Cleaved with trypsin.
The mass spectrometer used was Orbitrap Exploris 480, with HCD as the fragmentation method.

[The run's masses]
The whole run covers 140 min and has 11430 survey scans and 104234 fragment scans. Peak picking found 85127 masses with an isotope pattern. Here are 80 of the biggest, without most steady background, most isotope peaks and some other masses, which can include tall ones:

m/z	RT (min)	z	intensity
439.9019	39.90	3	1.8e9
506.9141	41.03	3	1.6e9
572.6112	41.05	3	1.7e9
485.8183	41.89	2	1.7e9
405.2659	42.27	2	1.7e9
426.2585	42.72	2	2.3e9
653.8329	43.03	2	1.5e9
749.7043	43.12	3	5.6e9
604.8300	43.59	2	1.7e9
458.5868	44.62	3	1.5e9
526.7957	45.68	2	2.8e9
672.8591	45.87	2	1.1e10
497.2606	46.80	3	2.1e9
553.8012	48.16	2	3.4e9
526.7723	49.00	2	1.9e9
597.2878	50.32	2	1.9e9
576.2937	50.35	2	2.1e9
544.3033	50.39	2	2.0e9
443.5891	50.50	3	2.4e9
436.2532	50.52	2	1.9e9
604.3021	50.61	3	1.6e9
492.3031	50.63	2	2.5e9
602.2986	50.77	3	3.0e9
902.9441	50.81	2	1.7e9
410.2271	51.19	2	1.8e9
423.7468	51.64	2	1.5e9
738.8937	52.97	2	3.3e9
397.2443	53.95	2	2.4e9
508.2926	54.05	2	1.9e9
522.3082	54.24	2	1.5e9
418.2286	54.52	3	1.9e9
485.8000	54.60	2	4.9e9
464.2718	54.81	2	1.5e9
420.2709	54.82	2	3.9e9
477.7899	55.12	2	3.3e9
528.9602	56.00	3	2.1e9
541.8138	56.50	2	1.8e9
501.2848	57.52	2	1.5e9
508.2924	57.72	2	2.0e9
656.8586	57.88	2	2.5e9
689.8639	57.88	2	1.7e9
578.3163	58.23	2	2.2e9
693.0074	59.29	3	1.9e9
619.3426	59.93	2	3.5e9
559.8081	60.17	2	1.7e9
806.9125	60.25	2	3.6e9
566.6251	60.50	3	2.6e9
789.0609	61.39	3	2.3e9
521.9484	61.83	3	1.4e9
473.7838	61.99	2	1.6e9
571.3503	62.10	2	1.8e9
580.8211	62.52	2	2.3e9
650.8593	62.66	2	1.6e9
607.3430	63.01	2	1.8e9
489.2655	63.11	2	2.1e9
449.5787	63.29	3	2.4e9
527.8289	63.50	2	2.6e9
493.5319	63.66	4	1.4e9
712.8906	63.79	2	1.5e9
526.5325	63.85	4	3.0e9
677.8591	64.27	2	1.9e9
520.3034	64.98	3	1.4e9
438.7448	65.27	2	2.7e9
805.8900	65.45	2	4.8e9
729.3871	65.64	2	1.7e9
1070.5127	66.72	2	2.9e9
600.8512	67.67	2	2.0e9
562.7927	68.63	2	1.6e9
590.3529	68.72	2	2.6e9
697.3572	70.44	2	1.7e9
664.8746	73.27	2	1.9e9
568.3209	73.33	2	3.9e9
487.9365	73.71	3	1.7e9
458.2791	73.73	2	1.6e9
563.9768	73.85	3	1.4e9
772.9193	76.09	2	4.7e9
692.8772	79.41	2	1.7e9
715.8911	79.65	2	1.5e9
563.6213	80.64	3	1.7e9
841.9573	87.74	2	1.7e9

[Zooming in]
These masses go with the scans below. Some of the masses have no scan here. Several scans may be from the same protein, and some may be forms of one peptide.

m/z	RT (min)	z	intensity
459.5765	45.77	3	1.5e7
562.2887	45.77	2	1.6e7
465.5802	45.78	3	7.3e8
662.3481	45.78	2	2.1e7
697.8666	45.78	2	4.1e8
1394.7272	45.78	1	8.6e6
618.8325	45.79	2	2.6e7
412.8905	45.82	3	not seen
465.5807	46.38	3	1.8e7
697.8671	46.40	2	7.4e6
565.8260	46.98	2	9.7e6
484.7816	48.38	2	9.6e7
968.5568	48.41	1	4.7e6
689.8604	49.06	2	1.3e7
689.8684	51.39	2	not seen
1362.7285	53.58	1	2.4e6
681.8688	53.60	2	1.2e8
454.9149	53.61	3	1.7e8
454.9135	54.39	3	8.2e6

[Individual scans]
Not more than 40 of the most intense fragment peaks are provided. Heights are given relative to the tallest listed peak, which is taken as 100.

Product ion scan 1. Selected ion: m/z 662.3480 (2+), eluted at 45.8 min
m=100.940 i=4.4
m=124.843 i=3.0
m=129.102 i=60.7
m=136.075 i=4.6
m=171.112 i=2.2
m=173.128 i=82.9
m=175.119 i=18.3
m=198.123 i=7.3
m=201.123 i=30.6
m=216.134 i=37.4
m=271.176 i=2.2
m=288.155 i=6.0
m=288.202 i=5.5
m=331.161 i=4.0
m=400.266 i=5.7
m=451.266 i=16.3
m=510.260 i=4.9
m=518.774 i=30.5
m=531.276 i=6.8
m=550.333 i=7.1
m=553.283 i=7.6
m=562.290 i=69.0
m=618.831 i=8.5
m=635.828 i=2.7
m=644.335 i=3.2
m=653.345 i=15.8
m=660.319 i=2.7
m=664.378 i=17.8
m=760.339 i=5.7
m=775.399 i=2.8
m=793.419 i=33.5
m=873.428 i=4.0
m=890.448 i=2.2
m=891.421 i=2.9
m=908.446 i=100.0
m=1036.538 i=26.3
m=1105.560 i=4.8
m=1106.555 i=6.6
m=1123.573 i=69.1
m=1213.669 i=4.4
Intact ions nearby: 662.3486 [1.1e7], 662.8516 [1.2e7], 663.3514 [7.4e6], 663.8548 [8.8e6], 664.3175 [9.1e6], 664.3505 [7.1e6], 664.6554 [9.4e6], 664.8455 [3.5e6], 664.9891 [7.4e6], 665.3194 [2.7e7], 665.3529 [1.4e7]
Putative peptide: SLSKDENVYLR
Confidence: 99%
Not ruled out: nothing close
Protein: DNA-binding protein HU (DW712_02110, A0A139LSN2, Bacteroides intestinalis)
Identified fragments:
| m/z | ion |
|---|---|
| 175.119 | y1 |
| 288.202 | y2 |
| 451.266 | y3 |
| 550.333 | y4 |
| 664.378 | y5 |
| 793.419 | y6 |
| 908.446 | y7 |
| 1036.538 | y8 |
| 518.774 | y8(2+) |
| 1123.573 | y9 |
| 562.290 | y9(2+) |
| 618.831 | y10(2+) |
| 201.123 | b2 |
| 288.155 | b3 |
| 531.276 | b5 |
| 660.319 | b6 |
| 873.428 | b8 |
| 271.176 | y2-NH3 |
| 891.421 | y7-NH3 |
| 510.260 | y8-NH3(2+) |
| 1105.560 | y9-H2O |
| 1106.555 | y9-NH3 |
| 553.283 | y9-H2O(2+) |
| 173.128 | a2 |
| 653.345 | parent-H2O(2+) |
| 198.123 | int(SK-H2O) |
| 216.134 | int(SK) |
| 331.161 | int(SKD) |
| 136.075 | imm(Y) |

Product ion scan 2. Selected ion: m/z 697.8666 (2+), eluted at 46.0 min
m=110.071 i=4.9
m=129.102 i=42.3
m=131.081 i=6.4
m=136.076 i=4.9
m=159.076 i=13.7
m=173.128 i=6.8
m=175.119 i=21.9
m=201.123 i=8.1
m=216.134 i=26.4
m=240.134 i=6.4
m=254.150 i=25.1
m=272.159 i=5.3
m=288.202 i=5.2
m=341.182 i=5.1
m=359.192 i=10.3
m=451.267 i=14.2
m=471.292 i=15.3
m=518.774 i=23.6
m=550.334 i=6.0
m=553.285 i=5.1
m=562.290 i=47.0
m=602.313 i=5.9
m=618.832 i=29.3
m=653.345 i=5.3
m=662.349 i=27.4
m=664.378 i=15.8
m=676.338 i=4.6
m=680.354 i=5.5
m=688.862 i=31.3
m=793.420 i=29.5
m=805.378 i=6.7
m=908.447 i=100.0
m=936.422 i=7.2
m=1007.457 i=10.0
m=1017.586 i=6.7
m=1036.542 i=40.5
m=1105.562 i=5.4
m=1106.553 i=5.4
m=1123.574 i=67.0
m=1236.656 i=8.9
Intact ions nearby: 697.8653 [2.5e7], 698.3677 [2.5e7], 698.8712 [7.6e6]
Compared with scan 1, this peptide measures about 71.04 Da heavier. The two peak together, so the shorter may have broken off the longer in the ion source. Recurring here: scan 1's y5, y6, y7, y8, y8(2+), y9, y9(2+) and y10(2+). Moved by the same mass: scan 1's b2 to 272.159 (b3 here), b3 to 359.192 (b4 here), b5 to 602.313 (b6 here).
Putative peptide: ASLSKDENVYLR
Confidence: 99%
Not ruled out: nothing close
Protein: DNA-binding protein HU (DW712_02110, A0A139LSN2, Bacteroides intestinalis)
Identified fragments:
| m/z | ion |
|---|---|
| 175.119 | y1 |
| 288.202 | y2 |
| 451.267 | y3 |
| 550.334 | y4 |
| 664.378 | y5 |
| 793.420 | y6 |
| 908.447 | y7 |
| 1036.542 | y8 |
| 518.774 | y8(2+) |
| 1123.574 | y9 |
| 562.290 | y9(2+) |
| 1236.656 | y10 |
| 618.832 | y10(2+) |
| 662.349 | y11(2+) |
| 159.076 | b2 |
| 272.159 | b3 |
| 359.192 | b4 |
| 602.313 | b6 |
| 1105.562 | y9-H2O |
| 1106.553 | y9-NH3 |
| 553.285 | y9-H2O(2+) |
| 653.345 | y11-H2O(2+) |
| 254.150 | b3-H2O |
| 341.182 | b4-H2O |
| 131.081 | a2 |
| 688.862 | parent-H2O(2+) |
| 173.128 | int(SL-CO) |
| 201.123 | int(SL) |
| 216.134 | int(SK) |
| 136.076 | imm(Y) |

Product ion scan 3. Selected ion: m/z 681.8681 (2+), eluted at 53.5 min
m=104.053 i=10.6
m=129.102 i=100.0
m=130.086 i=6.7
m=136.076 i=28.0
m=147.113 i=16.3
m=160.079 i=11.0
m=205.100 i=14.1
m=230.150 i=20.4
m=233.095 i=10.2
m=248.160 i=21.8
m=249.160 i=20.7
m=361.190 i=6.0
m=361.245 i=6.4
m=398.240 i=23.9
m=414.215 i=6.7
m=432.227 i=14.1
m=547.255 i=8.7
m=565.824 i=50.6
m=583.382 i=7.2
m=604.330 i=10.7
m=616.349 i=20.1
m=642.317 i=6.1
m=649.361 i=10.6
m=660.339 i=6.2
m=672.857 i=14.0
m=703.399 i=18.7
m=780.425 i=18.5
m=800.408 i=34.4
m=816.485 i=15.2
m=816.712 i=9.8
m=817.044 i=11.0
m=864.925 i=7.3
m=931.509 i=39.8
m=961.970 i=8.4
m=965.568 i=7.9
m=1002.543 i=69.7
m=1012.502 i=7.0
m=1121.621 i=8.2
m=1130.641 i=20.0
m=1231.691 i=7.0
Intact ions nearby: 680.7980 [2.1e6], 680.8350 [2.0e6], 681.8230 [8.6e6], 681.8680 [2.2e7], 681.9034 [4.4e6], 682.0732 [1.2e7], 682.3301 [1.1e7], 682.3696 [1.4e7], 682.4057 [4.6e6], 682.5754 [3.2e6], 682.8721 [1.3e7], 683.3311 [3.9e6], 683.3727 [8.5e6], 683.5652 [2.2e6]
Putative peptide: MTKADIVNEITK
Confidence: 99%
Not ruled out: nothing close
Protein: DNA-binding protein HU (DW712_02110, A0A139LSN2, Bacteroides intestinalis)
Identified fragments:
| m/z | ion |
|---|---|
| 147.113 | y1 |
| 248.160 | y2 |
| 361.245 | y3 |
| 604.330 | y5 |
| 703.399 | y6 |
| 816.485 | y7 |
| 931.509 | y8 |
| 1002.543 | y9 |
| 1130.641 | y10 |
| 565.824 | y10(2+) |
| 1231.691 | y11 |
| 616.349 | y11(2+) |
| 233.095 | b2 |
| 361.190 | b3 |
| 432.227 | b4 |
| 547.255 | b5 |
| 660.339 | b6 |
| 129.102 | y1-H2O |
| 130.086 | y1-NH3 |
| 230.150 | y2-H2O |
| 414.215 | b4-H2O |
| 205.100 | a2 |
| 672.857 | parent-H2O(2+) |
| 104.053 | imm(M) |

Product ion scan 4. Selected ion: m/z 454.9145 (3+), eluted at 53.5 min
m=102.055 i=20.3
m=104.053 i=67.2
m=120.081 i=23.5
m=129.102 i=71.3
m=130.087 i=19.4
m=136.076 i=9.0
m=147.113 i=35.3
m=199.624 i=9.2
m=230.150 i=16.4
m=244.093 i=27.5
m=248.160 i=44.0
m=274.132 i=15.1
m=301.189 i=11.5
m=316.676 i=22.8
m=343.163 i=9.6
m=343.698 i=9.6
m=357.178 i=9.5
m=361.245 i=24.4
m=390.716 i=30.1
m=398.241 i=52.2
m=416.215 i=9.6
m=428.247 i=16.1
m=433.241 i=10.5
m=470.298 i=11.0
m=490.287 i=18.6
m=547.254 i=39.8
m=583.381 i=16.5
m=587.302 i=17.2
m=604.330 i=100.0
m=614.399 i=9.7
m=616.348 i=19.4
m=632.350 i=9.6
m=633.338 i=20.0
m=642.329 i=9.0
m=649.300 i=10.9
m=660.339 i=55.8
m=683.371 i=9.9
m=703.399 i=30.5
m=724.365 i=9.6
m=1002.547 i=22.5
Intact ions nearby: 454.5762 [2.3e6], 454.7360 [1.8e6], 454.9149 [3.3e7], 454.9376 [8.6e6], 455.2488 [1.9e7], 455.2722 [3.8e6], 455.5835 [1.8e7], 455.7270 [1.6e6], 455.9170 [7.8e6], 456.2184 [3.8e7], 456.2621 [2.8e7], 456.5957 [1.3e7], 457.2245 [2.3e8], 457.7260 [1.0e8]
Same neutral mass as scan 3, at another charge and at about the same time. Shared peaks include that scan's b6, y1, y2, y3, y5, y6, y9 and y11(2+).
Putative peptide: MTKADIVNEITK
Confidence: 99%
Not ruled out: nothing close
Protein: DNA-binding protein HU (DW712_02110, A0A139LSN2, Bacteroides intestinalis)
Identified fragments:
| m/z | ion |
|---|---|
| 147.113 | y1 |
| 248.160 | y2 |
| 361.245 | y3 |
| 490.287 | y4 |
| 604.330 | y5 |
| 703.399 | y6 |
| 1002.547 | y9 |
| 616.348 | y11(2+) |
| 547.254 | b5 |
| 274.132 | b5(2+) |
| 660.339 | b6 |
| 129.102 | y1-H2O |
| 130.087 | y1-NH3 |
| 230.150 | y2-H2O |
| 587.302 | y5-NH3 |
| 642.329 | b6-H2O |
| 244.093 | int(NE) |
| 301.189 | int(TKA) |
| 343.163 | int(VNE) |
| 357.178 | int(NEI) |
| 416.215 | int(TKAD) |
| 428.247 | int(KADI) |
| 102.055 | imm(E) |
| 104.053 | imm(M) |

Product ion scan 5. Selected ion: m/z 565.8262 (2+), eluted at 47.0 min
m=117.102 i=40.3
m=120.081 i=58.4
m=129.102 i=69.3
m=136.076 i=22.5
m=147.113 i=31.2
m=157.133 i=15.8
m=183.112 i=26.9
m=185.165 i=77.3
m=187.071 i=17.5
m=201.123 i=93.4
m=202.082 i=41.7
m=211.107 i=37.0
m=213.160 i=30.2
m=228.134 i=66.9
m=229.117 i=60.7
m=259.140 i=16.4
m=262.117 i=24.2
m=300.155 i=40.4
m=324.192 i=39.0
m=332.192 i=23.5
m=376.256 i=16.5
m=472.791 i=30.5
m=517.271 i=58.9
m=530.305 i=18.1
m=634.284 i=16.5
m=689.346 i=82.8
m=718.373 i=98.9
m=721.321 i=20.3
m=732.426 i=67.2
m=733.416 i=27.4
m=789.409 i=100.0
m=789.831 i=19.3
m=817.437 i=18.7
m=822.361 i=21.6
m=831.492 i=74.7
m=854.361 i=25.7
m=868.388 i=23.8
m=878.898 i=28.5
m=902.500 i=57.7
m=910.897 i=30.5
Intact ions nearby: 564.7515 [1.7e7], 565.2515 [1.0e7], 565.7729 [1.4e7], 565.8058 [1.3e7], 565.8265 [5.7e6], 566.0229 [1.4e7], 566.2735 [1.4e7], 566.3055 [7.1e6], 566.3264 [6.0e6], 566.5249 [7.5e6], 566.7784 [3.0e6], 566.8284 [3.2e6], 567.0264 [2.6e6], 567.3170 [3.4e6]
Putative peptide: ADIVNEITKK
Confidence: 99%
Not ruled out: nothing close
Protein: a variant or close relative of DNA-binding protein HU (DW712_02110, A0A139LSN2, Bacteroides intestinalis)
Identified fragments:
| m/z | ion |
|---|---|
| 147.113 | y1 |
| 376.256 | y3 |
| 732.426 | y6 |
| 831.492 | y7 |
| 472.791 | y8(2+) |
| 530.305 | y9(2+) |
| 187.071 | b2 |
| 300.155 | b3 |
| 129.102 | y1-H2O |

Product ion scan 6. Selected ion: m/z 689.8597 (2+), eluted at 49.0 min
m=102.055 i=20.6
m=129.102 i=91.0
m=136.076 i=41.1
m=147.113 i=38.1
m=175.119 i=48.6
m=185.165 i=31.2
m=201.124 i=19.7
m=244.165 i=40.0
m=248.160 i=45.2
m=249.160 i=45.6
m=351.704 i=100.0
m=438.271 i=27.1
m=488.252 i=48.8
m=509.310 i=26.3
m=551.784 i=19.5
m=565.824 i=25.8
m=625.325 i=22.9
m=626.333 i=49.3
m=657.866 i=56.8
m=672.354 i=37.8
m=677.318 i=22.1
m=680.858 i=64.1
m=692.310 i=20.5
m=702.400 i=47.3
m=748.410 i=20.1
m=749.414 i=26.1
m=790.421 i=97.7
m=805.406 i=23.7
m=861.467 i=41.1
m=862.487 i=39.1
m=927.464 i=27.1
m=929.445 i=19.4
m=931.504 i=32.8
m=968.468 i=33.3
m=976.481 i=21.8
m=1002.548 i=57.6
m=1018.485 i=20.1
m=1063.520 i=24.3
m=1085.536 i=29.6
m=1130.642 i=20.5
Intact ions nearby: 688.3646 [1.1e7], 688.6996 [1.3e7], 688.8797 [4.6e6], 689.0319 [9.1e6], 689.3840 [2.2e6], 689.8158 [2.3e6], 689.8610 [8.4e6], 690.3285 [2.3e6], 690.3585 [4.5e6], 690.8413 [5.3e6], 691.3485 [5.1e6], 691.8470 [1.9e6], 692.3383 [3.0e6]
Compared with scan 4, this peptide measures about 15.98 Da heavier. Recurring here: scan 4's y1, y2 and y9.
Putative peptide: M(ox)TKADIVNEITK
Confidence: 90%
Not ruled out: nothing close
Protein: DNA-binding protein HU (DW712_02110, A0A139LSN2, Bacteroides intestinalis)
Identified fragments:
| m/z | ion |
|---|---|
| 147.113 | y1 |
| 248.160 | y2 |
| 931.504 | y8 |
| 1002.548 | y9 |
| 1130.642 | y10 |
| 565.824 | y10(2+) |
| 1018.485 | b9 |
| 129.102 | y1-H2O |
| 657.866 | parent-CH4SO(2+) |
| 680.858 | parent-H2O(2+) |
| 102.055 | imm(E) |

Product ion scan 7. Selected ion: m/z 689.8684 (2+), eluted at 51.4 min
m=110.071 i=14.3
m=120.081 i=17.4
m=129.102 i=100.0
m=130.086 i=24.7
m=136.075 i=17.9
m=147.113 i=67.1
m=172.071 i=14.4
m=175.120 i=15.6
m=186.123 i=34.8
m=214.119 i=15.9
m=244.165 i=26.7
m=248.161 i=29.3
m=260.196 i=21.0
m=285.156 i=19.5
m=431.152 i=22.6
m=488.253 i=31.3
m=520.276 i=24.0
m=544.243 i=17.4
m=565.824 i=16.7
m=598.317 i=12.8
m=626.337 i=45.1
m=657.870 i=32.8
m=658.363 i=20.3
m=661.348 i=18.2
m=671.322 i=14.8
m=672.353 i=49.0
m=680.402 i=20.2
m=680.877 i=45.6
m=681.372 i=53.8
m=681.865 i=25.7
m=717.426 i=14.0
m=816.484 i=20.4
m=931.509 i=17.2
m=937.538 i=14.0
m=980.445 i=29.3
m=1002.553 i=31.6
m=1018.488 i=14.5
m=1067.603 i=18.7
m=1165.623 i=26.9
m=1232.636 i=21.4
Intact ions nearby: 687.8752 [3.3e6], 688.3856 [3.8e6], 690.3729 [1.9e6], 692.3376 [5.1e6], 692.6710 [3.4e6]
The same precursor as scan 6, but 2 min later. Recurring here: scan 6's b9, y1, y2, y8, y9 and y10(2+).
Putative peptide: M(ox)TKADIVNEITK
Confidence: 99%
Not ruled out: nothing close
Protein: DNA-binding protein HU (DW712_02110, A0A139LSN2, Bacteroides intestinalis)
Identified fragments:
| m/z | ion |
|---|---|
| 147.113 | y1 |
| 248.161 | y2 |
| 816.484 | y7 |
| 931.509 | y8 |
| 1002.553 | y9 |
| 565.824 | y10(2+) |
| 1018.488 | b9 |
| 129.102 | y1-H2O |
| 130.086 | y1-NH3 |
| 657.870 | parent-CH4SO(2+) |

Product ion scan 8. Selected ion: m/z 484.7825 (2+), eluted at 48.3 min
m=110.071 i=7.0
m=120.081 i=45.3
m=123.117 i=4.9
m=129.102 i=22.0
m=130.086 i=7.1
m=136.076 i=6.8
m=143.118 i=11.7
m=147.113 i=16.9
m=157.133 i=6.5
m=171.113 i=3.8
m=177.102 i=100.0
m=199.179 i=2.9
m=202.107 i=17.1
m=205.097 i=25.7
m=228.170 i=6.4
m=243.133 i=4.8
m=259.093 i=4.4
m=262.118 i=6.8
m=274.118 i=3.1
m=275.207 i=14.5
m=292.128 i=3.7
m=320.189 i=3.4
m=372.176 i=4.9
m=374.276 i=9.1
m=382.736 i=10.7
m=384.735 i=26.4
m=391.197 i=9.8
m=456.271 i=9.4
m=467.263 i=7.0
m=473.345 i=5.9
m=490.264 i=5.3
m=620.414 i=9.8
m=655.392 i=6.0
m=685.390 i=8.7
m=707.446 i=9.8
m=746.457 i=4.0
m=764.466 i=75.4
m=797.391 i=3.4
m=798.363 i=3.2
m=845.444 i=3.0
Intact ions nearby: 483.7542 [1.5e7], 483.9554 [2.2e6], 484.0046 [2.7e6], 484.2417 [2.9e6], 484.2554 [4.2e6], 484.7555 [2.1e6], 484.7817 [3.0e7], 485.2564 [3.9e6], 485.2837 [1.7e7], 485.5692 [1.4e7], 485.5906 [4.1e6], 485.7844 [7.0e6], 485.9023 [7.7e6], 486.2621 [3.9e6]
Putative peptide: GFGSFVVKK
Confidence: 99%
Not ruled out: nothing close
Protein: DNA-binding protein HU (DW712_02110, A0A139LSN2, Bacteroides intestinalis)
Identified fragments:
| m/z | ion |
|---|---|
| 147.113 | y1 |
| 275.207 | y2 |
| 374.276 | y3 |
| 473.345 | y4 |
| 620.414 | y5 |
| 707.446 | y6 |
| 764.466 | y7 |
| 382.736 | y7(2+) |
| 456.271 | y8(2+) |
| 205.097 | b2 |
| 262.118 | b3 |
| 129.102 | y1-H2O |
| 130.086 | y1-NH3 |
| 746.457 | y7-H2O |
| 177.102 | a2 |
| 228.170 | int(VK) |
| 274.118 | int(FGS-H2O) |
| 292.128 | int(FGS) |
| 391.197 | int(GSFV) |
| 120.081 | imm(F) |

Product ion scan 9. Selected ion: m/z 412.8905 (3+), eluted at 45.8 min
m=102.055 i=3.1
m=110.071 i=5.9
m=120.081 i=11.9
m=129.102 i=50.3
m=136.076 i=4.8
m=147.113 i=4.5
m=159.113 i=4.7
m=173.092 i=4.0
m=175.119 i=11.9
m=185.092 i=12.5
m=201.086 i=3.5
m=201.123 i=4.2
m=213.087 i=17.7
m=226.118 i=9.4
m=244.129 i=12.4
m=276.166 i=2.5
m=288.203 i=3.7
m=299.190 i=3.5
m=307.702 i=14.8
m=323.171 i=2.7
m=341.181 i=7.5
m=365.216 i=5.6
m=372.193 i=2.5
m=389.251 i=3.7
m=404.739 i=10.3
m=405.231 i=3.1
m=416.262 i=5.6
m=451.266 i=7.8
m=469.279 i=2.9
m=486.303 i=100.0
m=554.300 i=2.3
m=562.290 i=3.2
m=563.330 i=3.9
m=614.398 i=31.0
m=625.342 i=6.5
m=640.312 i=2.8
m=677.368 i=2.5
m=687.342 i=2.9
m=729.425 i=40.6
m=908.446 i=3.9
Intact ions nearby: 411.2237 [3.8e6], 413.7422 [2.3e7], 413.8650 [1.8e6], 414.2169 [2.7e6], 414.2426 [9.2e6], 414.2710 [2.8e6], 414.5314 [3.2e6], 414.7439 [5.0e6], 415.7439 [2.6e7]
Relative to scan 1, this peptide measures about 87.03 Da lighter. Shared peaks include that scan's y1, y2, y3, y7 and y9(2+). Shifted by that mass: that scan's b3 to 201.123 (b2 here).
Putative peptide: LSKDENVYLR
Confidence: 90%
Not ruled out: nothing close
Protein: DNA-binding protein HU (DW712_02110, A0A139LSN2, Bacteroides intestinalis)
Identified fragments:
| m/z | ion |
|---|---|
| 175.119 | y1 |
| 288.203 | y2 |
| 451.266 | y3 |
| 908.446 | y7 |
| 562.290 | y9(2+) |
| 201.123 | b2 |
| 102.055 | imm(E) |
| 136.076 | imm(Y) |

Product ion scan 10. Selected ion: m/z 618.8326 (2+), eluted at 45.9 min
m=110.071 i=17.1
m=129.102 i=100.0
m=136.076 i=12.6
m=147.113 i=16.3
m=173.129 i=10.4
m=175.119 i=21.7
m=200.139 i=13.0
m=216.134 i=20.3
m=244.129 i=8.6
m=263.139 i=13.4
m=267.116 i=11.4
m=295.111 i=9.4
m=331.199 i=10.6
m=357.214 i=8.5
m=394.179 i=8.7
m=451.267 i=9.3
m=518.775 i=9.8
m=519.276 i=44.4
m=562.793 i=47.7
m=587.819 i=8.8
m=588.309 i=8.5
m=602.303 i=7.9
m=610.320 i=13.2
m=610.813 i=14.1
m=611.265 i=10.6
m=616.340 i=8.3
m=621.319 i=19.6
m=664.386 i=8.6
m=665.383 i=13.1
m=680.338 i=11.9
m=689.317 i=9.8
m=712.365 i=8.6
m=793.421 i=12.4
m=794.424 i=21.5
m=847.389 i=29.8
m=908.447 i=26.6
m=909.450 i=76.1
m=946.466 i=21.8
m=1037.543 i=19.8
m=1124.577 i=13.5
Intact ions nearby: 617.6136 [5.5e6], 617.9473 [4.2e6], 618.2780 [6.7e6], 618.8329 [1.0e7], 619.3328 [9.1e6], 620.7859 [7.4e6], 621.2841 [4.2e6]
Same neutral mass as scan 9, at another charge and at about the same time. Recurring here: scan 9's y1, y3 and y7.
Putative peptide: LSKDENVYLR
Confidence: 95%
Not ruled out: nothing close
Protein: DNA-binding protein HU (DW712_02110, A0A139LSN2, Bacteroides intestinalis)
Identified fragments:
| m/z | ion |
|---|---|
| 175.119 | y1 |
| 451.267 | y3 |
| 793.421 | y6 |
| 908.447 | y7 |
| 518.775 | y8(2+) |
| 173.129 | a2 |
| 610.320 | parent-NH3(2+) |
| 136.076 | imm(Y) |

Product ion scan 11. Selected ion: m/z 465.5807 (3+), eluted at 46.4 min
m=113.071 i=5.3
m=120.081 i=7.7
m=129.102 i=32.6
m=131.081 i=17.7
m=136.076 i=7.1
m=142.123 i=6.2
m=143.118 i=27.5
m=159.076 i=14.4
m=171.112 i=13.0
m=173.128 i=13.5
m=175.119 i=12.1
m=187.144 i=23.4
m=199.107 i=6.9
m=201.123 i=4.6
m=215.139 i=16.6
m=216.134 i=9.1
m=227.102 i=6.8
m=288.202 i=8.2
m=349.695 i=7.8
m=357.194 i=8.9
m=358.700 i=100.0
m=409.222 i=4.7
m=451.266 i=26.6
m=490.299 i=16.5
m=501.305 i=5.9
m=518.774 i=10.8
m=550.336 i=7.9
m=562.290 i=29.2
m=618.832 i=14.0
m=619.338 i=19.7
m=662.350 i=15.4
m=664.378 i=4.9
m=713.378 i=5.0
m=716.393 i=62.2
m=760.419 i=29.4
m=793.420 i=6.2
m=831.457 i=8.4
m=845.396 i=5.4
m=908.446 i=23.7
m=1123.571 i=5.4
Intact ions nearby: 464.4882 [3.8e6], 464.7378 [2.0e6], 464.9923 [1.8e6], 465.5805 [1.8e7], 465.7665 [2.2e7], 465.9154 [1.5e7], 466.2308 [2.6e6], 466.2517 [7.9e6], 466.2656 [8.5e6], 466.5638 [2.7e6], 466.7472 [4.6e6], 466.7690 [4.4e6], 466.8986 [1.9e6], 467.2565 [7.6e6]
The same neutral mass as scan 2, at another charge and at about the same time. Shared peaks include scan 2's y5, y6, y7, y8(2+), y9, y9(2+), y10(2+) and y11(2+).
Putative peptide: ASLSKDENVYLR
Confidence: 99%
Not ruled out: nothing close
Protein: DNA-binding protein HU (DW712_02110, A0A139LSN2, Bacteroides intestinalis)
Identified fragments:
| m/z | ion |
|---|---|
| 175.119 | y1 |
| 288.202 | y2 |
| 451.266 | y3 |
| 550.336 | y4 |
| 664.378 | y5 |
| 793.420 | y6 |
| 908.446 | y7 |
| 518.774 | y8(2+) |
| 1123.571 | y9 |
| 562.290 | y9(2+) |
| 618.832 | y10(2+) |
| 662.350 | y11(2+) |
| 159.076 | b2 |
| 845.396 | b8 |
| 131.081 | a2 |
| 136.076 | imm(Y) |
| 619.338 | y10(2+) 13C |

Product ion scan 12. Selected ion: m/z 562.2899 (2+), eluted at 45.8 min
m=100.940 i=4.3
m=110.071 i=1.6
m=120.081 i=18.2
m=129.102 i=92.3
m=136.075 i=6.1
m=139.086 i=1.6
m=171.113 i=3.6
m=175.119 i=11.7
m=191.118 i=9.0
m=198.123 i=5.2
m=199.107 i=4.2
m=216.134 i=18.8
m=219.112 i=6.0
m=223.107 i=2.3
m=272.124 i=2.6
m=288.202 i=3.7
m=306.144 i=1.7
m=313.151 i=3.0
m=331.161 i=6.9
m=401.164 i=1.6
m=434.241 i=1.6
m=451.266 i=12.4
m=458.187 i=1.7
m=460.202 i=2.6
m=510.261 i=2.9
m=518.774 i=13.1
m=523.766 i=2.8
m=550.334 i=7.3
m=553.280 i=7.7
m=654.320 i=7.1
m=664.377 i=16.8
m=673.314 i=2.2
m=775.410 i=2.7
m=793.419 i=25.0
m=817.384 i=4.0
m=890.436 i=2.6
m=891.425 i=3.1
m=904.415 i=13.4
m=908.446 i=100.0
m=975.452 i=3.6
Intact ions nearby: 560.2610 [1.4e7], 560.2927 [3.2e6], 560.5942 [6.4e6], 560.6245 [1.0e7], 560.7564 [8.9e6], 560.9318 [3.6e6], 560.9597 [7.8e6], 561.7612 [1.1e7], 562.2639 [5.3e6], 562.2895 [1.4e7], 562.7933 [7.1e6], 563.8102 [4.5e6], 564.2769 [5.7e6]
Relative to scan 9, the neutral mass is about 113.08 Da lighter. Recurring here: scan 9's y1, y2, y3 and y7.
Putative peptide: SKDENVYLR
Confidence: 99%
Not ruled out: nothing close
Protein: DNA-binding protein HU (DW712_02110, A0A139LSN2, Bacteroides intestinalis)
Identified fragments:
| m/z | ion |
|---|---|
| 175.119 | y1 |
| 288.202 | y2 |
| 451.266 | y3 |
| 550.334 | y4 |
| 664.377 | y5 |
| 793.419 | y6 |
| 908.446 | y7 |
| 518.774 | y8(2+) |
| 216.134 | b2 |
| 331.161 | b3 |
| 460.202 | b4 |
| 673.314 | b6 |
| 434.241 | y3-NH3 |
| 775.410 | y6-H2O |
| 890.436 | y7-H2O |
| 891.425 | y7-NH3 |
| 510.261 | y8-NH3(2+) |
| 198.123 | b2-H2O |
| 199.107 | b2-NH3 |
| 313.151 | b3-H2O |
| 553.280 | parent-H2O(2+) |
| 458.187 | int(DENV) |
| 136.075 | imm(Y) |

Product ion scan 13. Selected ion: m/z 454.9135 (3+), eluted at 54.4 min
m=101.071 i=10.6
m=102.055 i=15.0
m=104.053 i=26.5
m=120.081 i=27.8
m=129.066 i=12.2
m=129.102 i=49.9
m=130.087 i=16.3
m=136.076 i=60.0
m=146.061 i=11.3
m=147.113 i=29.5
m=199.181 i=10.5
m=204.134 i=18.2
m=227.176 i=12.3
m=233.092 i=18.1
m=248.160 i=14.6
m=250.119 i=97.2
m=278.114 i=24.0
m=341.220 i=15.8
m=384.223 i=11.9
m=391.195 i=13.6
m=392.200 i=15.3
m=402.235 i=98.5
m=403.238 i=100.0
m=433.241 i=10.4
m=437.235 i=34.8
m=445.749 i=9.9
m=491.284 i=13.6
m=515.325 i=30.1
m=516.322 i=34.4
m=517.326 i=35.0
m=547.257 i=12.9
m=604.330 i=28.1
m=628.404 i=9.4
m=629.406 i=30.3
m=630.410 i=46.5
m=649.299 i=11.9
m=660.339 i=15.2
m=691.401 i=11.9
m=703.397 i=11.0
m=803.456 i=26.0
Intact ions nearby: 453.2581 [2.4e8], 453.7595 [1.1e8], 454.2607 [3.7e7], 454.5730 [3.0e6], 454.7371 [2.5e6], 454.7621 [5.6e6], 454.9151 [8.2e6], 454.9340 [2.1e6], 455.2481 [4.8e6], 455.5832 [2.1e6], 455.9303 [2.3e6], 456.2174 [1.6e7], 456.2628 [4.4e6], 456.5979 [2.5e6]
Same neutral mass as scan 3, at another charge. Recurring here: scan 3's b5, b6, y1, y2, y5 and y6.
Putative peptide: MTKADIVNEITK
Confidence: 99%
Not ruled out: nothing close
Protein: DNA-binding protein HU (DW712_02110, A0A139LSN2, Bacteroides intestinalis)
Identified fragments:
| m/z | ion |
|---|---|
| 147.113 | y1 |
| 248.160 | y2 |
| 604.330 | y5 |
| 703.397 | y6 |
| 547.257 | b5 |
| 660.339 | b6 |
| 129.102 | y1-H2O |
| 130.087 | y1-NH3 |
| 102.055 | imm(E) |
| 104.053 | imm(M) |

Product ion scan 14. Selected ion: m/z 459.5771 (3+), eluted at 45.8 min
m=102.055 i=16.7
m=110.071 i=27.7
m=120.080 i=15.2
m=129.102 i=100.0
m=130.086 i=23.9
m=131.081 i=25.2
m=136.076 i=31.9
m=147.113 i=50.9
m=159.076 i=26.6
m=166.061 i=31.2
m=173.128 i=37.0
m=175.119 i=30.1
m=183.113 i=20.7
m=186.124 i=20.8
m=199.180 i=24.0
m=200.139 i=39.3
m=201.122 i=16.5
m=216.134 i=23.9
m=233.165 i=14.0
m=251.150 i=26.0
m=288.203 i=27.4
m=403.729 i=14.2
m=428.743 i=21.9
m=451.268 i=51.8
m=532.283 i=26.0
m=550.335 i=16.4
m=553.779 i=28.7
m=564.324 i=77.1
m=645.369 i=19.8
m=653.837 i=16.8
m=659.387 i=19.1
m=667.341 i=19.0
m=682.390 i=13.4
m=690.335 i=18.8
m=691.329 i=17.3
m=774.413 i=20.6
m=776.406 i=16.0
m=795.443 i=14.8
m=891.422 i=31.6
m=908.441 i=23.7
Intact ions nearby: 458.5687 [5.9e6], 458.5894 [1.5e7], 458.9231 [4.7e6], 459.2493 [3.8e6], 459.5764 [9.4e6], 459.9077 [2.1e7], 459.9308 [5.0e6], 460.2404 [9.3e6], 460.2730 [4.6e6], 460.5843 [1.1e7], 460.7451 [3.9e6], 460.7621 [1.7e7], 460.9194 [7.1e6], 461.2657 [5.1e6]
Compared with scan 2, this peptide measures about 18.01 Da lighter. Shared peaks include that scan's b2, y1, y2, y3, y4 and y7.
Putative peptide: ASLS(-h2o)KDENVYLR
Confidence: 70%
Not ruled out: ASLSKD(-h2o)ENVYLR (confidence 5%)
The doubt is over which residue is modified.
Protein: DNA-binding protein HU (DW712_02110, A0A139LSN2, Bacteroides intestinalis), if the peptide is right
Identified fragments for the leading candidate:
| m/z | ion |
|---|---|
| 175.119 | y1 |
| 288.203 | y2 |
| 451.268 | y3 |
| 550.335 | y4 |
| 908.441 | y7 |
| 159.076 | b2 |
| 891.422 | y7-NH3 |
| 131.081 | a2 |
| 102.055 | imm(E) |
| 136.076 | imm(Y) |

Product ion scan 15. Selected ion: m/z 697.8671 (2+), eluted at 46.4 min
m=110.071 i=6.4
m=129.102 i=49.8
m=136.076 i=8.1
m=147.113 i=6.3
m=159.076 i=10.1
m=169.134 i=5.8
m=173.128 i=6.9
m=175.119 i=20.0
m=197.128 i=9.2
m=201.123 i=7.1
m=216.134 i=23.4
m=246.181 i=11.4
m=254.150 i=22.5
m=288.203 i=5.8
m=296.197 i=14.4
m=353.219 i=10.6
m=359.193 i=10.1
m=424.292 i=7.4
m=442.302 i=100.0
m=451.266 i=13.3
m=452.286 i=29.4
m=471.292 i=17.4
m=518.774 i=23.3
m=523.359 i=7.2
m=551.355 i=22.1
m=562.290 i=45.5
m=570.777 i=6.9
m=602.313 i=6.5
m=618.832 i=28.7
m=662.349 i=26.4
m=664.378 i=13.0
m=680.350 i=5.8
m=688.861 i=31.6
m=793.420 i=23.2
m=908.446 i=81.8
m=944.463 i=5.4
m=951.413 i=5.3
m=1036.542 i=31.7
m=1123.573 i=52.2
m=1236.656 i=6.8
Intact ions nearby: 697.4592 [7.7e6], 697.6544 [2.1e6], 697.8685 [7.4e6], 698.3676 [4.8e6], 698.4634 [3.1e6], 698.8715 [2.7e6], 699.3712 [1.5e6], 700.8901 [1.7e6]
The same neutral mass as scan 11, in a different charge state and at about the same time. Shared peaks include scan 11's y5, y6, y7, y8(2+), y9, y9(2+), y10(2+) and y11(2+).
Putative peptide: ASLSKDENVYLR
Confidence: 99%
Not ruled out: nothing close
Protein: DNA-binding protein HU (DW712_02110, A0A139LSN2, Bacteroides intestinalis)
Identified fragments:
| m/z | ion |
|---|---|
| 175.119 | y1 |
| 288.203 | y2 |
| 451.266 | y3 |
| 664.378 | y5 |
| 793.420 | y6 |
| 908.446 | y7 |
| 1036.542 | y8 |
| 518.774 | y8(2+) |
| 1123.573 | y9 |
| 562.290 | y9(2+) |
| 1236.656 | y10 |
| 618.832 | y10(2+) |
| 662.349 | y11(2+) |
| 159.076 | b2 |
| 359.193 | b4 |
| 602.313 | b6 |
| 944.463 | b9 |
| 254.150 | b3-H2O |
| 688.861 | parent-H2O(2+) |
| 173.128 | int(SL-CO) |
| 201.123 | int(SL) |
| 216.134 | int(SK) |
| 136.076 | imm(Y) |

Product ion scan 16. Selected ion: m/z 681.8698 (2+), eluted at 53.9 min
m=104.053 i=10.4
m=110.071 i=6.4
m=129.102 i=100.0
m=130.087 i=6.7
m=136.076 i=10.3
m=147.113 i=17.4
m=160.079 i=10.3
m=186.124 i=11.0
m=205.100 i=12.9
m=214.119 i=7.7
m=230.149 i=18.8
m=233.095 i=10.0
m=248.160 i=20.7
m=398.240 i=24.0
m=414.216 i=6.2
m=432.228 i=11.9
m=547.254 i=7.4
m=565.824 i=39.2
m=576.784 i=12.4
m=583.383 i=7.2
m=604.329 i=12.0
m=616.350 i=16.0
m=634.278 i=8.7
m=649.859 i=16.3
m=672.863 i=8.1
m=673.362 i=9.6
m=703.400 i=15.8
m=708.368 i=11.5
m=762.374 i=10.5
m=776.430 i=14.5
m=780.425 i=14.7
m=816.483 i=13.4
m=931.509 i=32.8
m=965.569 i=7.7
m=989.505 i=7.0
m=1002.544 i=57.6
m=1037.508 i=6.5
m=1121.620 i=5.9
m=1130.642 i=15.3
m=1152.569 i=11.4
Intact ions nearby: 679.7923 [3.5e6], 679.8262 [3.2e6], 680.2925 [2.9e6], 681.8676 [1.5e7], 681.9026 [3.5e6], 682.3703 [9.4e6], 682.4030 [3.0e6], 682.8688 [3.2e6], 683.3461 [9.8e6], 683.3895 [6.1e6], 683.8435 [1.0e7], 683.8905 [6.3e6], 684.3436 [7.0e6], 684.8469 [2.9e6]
Same neutral mass as scan 4, at another charge and at about the same time. Shared peaks include scan 4's b5, y1, y2, y5, y6, y9 and y11(2+).
Putative peptide: MTKADIVNEITK
Confidence: 99%
Not ruled out: nothing close
Protein: DNA-binding protein HU (DW712_02110, A0A139LSN2, Bacteroides intestinalis)
Identified fragments:
| m/z | ion |
|---|---|
| 147.113 | y1 |
| 248.160 | y2 |
| 604.329 | y5 |
| 703.400 | y6 |
| 816.483 | y7 |
| 931.509 | y8 |
| 1002.544 | y9 |
| 1130.642 | y10 |
| 565.824 | y10(2+) |
| 616.350 | y11(2+) |
| 233.095 | b2 |
| 432.228 | b4 |
| 547.254 | b5 |
| 129.102 | y1-H2O |
| 130.087 | y1-NH3 |
| 230.149 | y2-H2O |
| 414.216 | b4-H2O |
| 205.100 | a2 |
| 672.863 | parent-H2O(2+) |
| 673.362 | parent-NH3(2+) |
| 186.124 | int(VN-CO) |
| 214.119 | int(VN) |
| 104.053 | imm(M) |

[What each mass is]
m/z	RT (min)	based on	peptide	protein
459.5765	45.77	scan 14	ASLS(-h2o)KDENVYLR (uncertain)	DNA-binding protein HU (A0A139LSN2), if the peptide is right
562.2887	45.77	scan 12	SKDENVYLR	DNA-binding protein HU (A0A139LSN2)
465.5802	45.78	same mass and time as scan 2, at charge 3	ASLSKDENVYLR	DNA-binding protein HU (A0A139LSN2)
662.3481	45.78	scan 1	SLSKDENVYLR	DNA-binding protein HU (A0A139LSN2)
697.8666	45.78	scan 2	ASLSKDENVYLR	DNA-binding protein HU (A0A139LSN2)
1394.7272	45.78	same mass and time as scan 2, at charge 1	ASLSKDENVYLR	DNA-binding protein HU (A0A139LSN2)
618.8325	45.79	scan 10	LSKDENVYLR	DNA-binding protein HU (A0A139LSN2)
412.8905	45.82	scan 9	LSKDENVYLR	DNA-binding protein HU (A0A139LSN2)
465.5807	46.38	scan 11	ASLSKDENVYLR	DNA-binding protein HU (A0A139LSN2)
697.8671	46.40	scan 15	ASLSKDENVYLR	DNA-binding protein HU (A0A139LSN2)
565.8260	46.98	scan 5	ADIVNEITKK	a variant or close relative of DNA-binding protein HU (A0A139LSN2)
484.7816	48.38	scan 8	GFGSFVVKK	DNA-binding protein HU (A0A139LSN2)
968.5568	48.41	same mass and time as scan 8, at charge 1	GFGSFVVKK	DNA-binding protein HU (A0A139LSN2)
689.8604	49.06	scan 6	M(ox)TKADIVNEITK	DNA-binding protein HU (A0A139LSN2)
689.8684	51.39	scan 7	M(ox)TKADIVNEITK	DNA-binding protein HU (A0A139LSN2)
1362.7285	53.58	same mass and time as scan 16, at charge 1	MTKADIVNEITK	DNA-binding protein HU (A0A139LSN2)
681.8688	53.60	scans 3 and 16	MTKADIVNEITK	DNA-binding protein HU (A0A139LSN2)
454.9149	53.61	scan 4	MTKADIVNEITK	DNA-binding protein HU (A0A139LSN2)
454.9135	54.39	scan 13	MTKADIVNEITK	DNA-binding protein HU (A0A139LSN2)

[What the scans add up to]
- Scans 1, 2, 3, 4, 5, 6, 7, 8, 9, 10, 11, 12, 13, 15 and 16: 7 peptides of DNA-binding protein HU (DW712_02110, A0A139LSN2, Bacteroides intestinalis) or of its close relatives. Scan 14 may belong here too.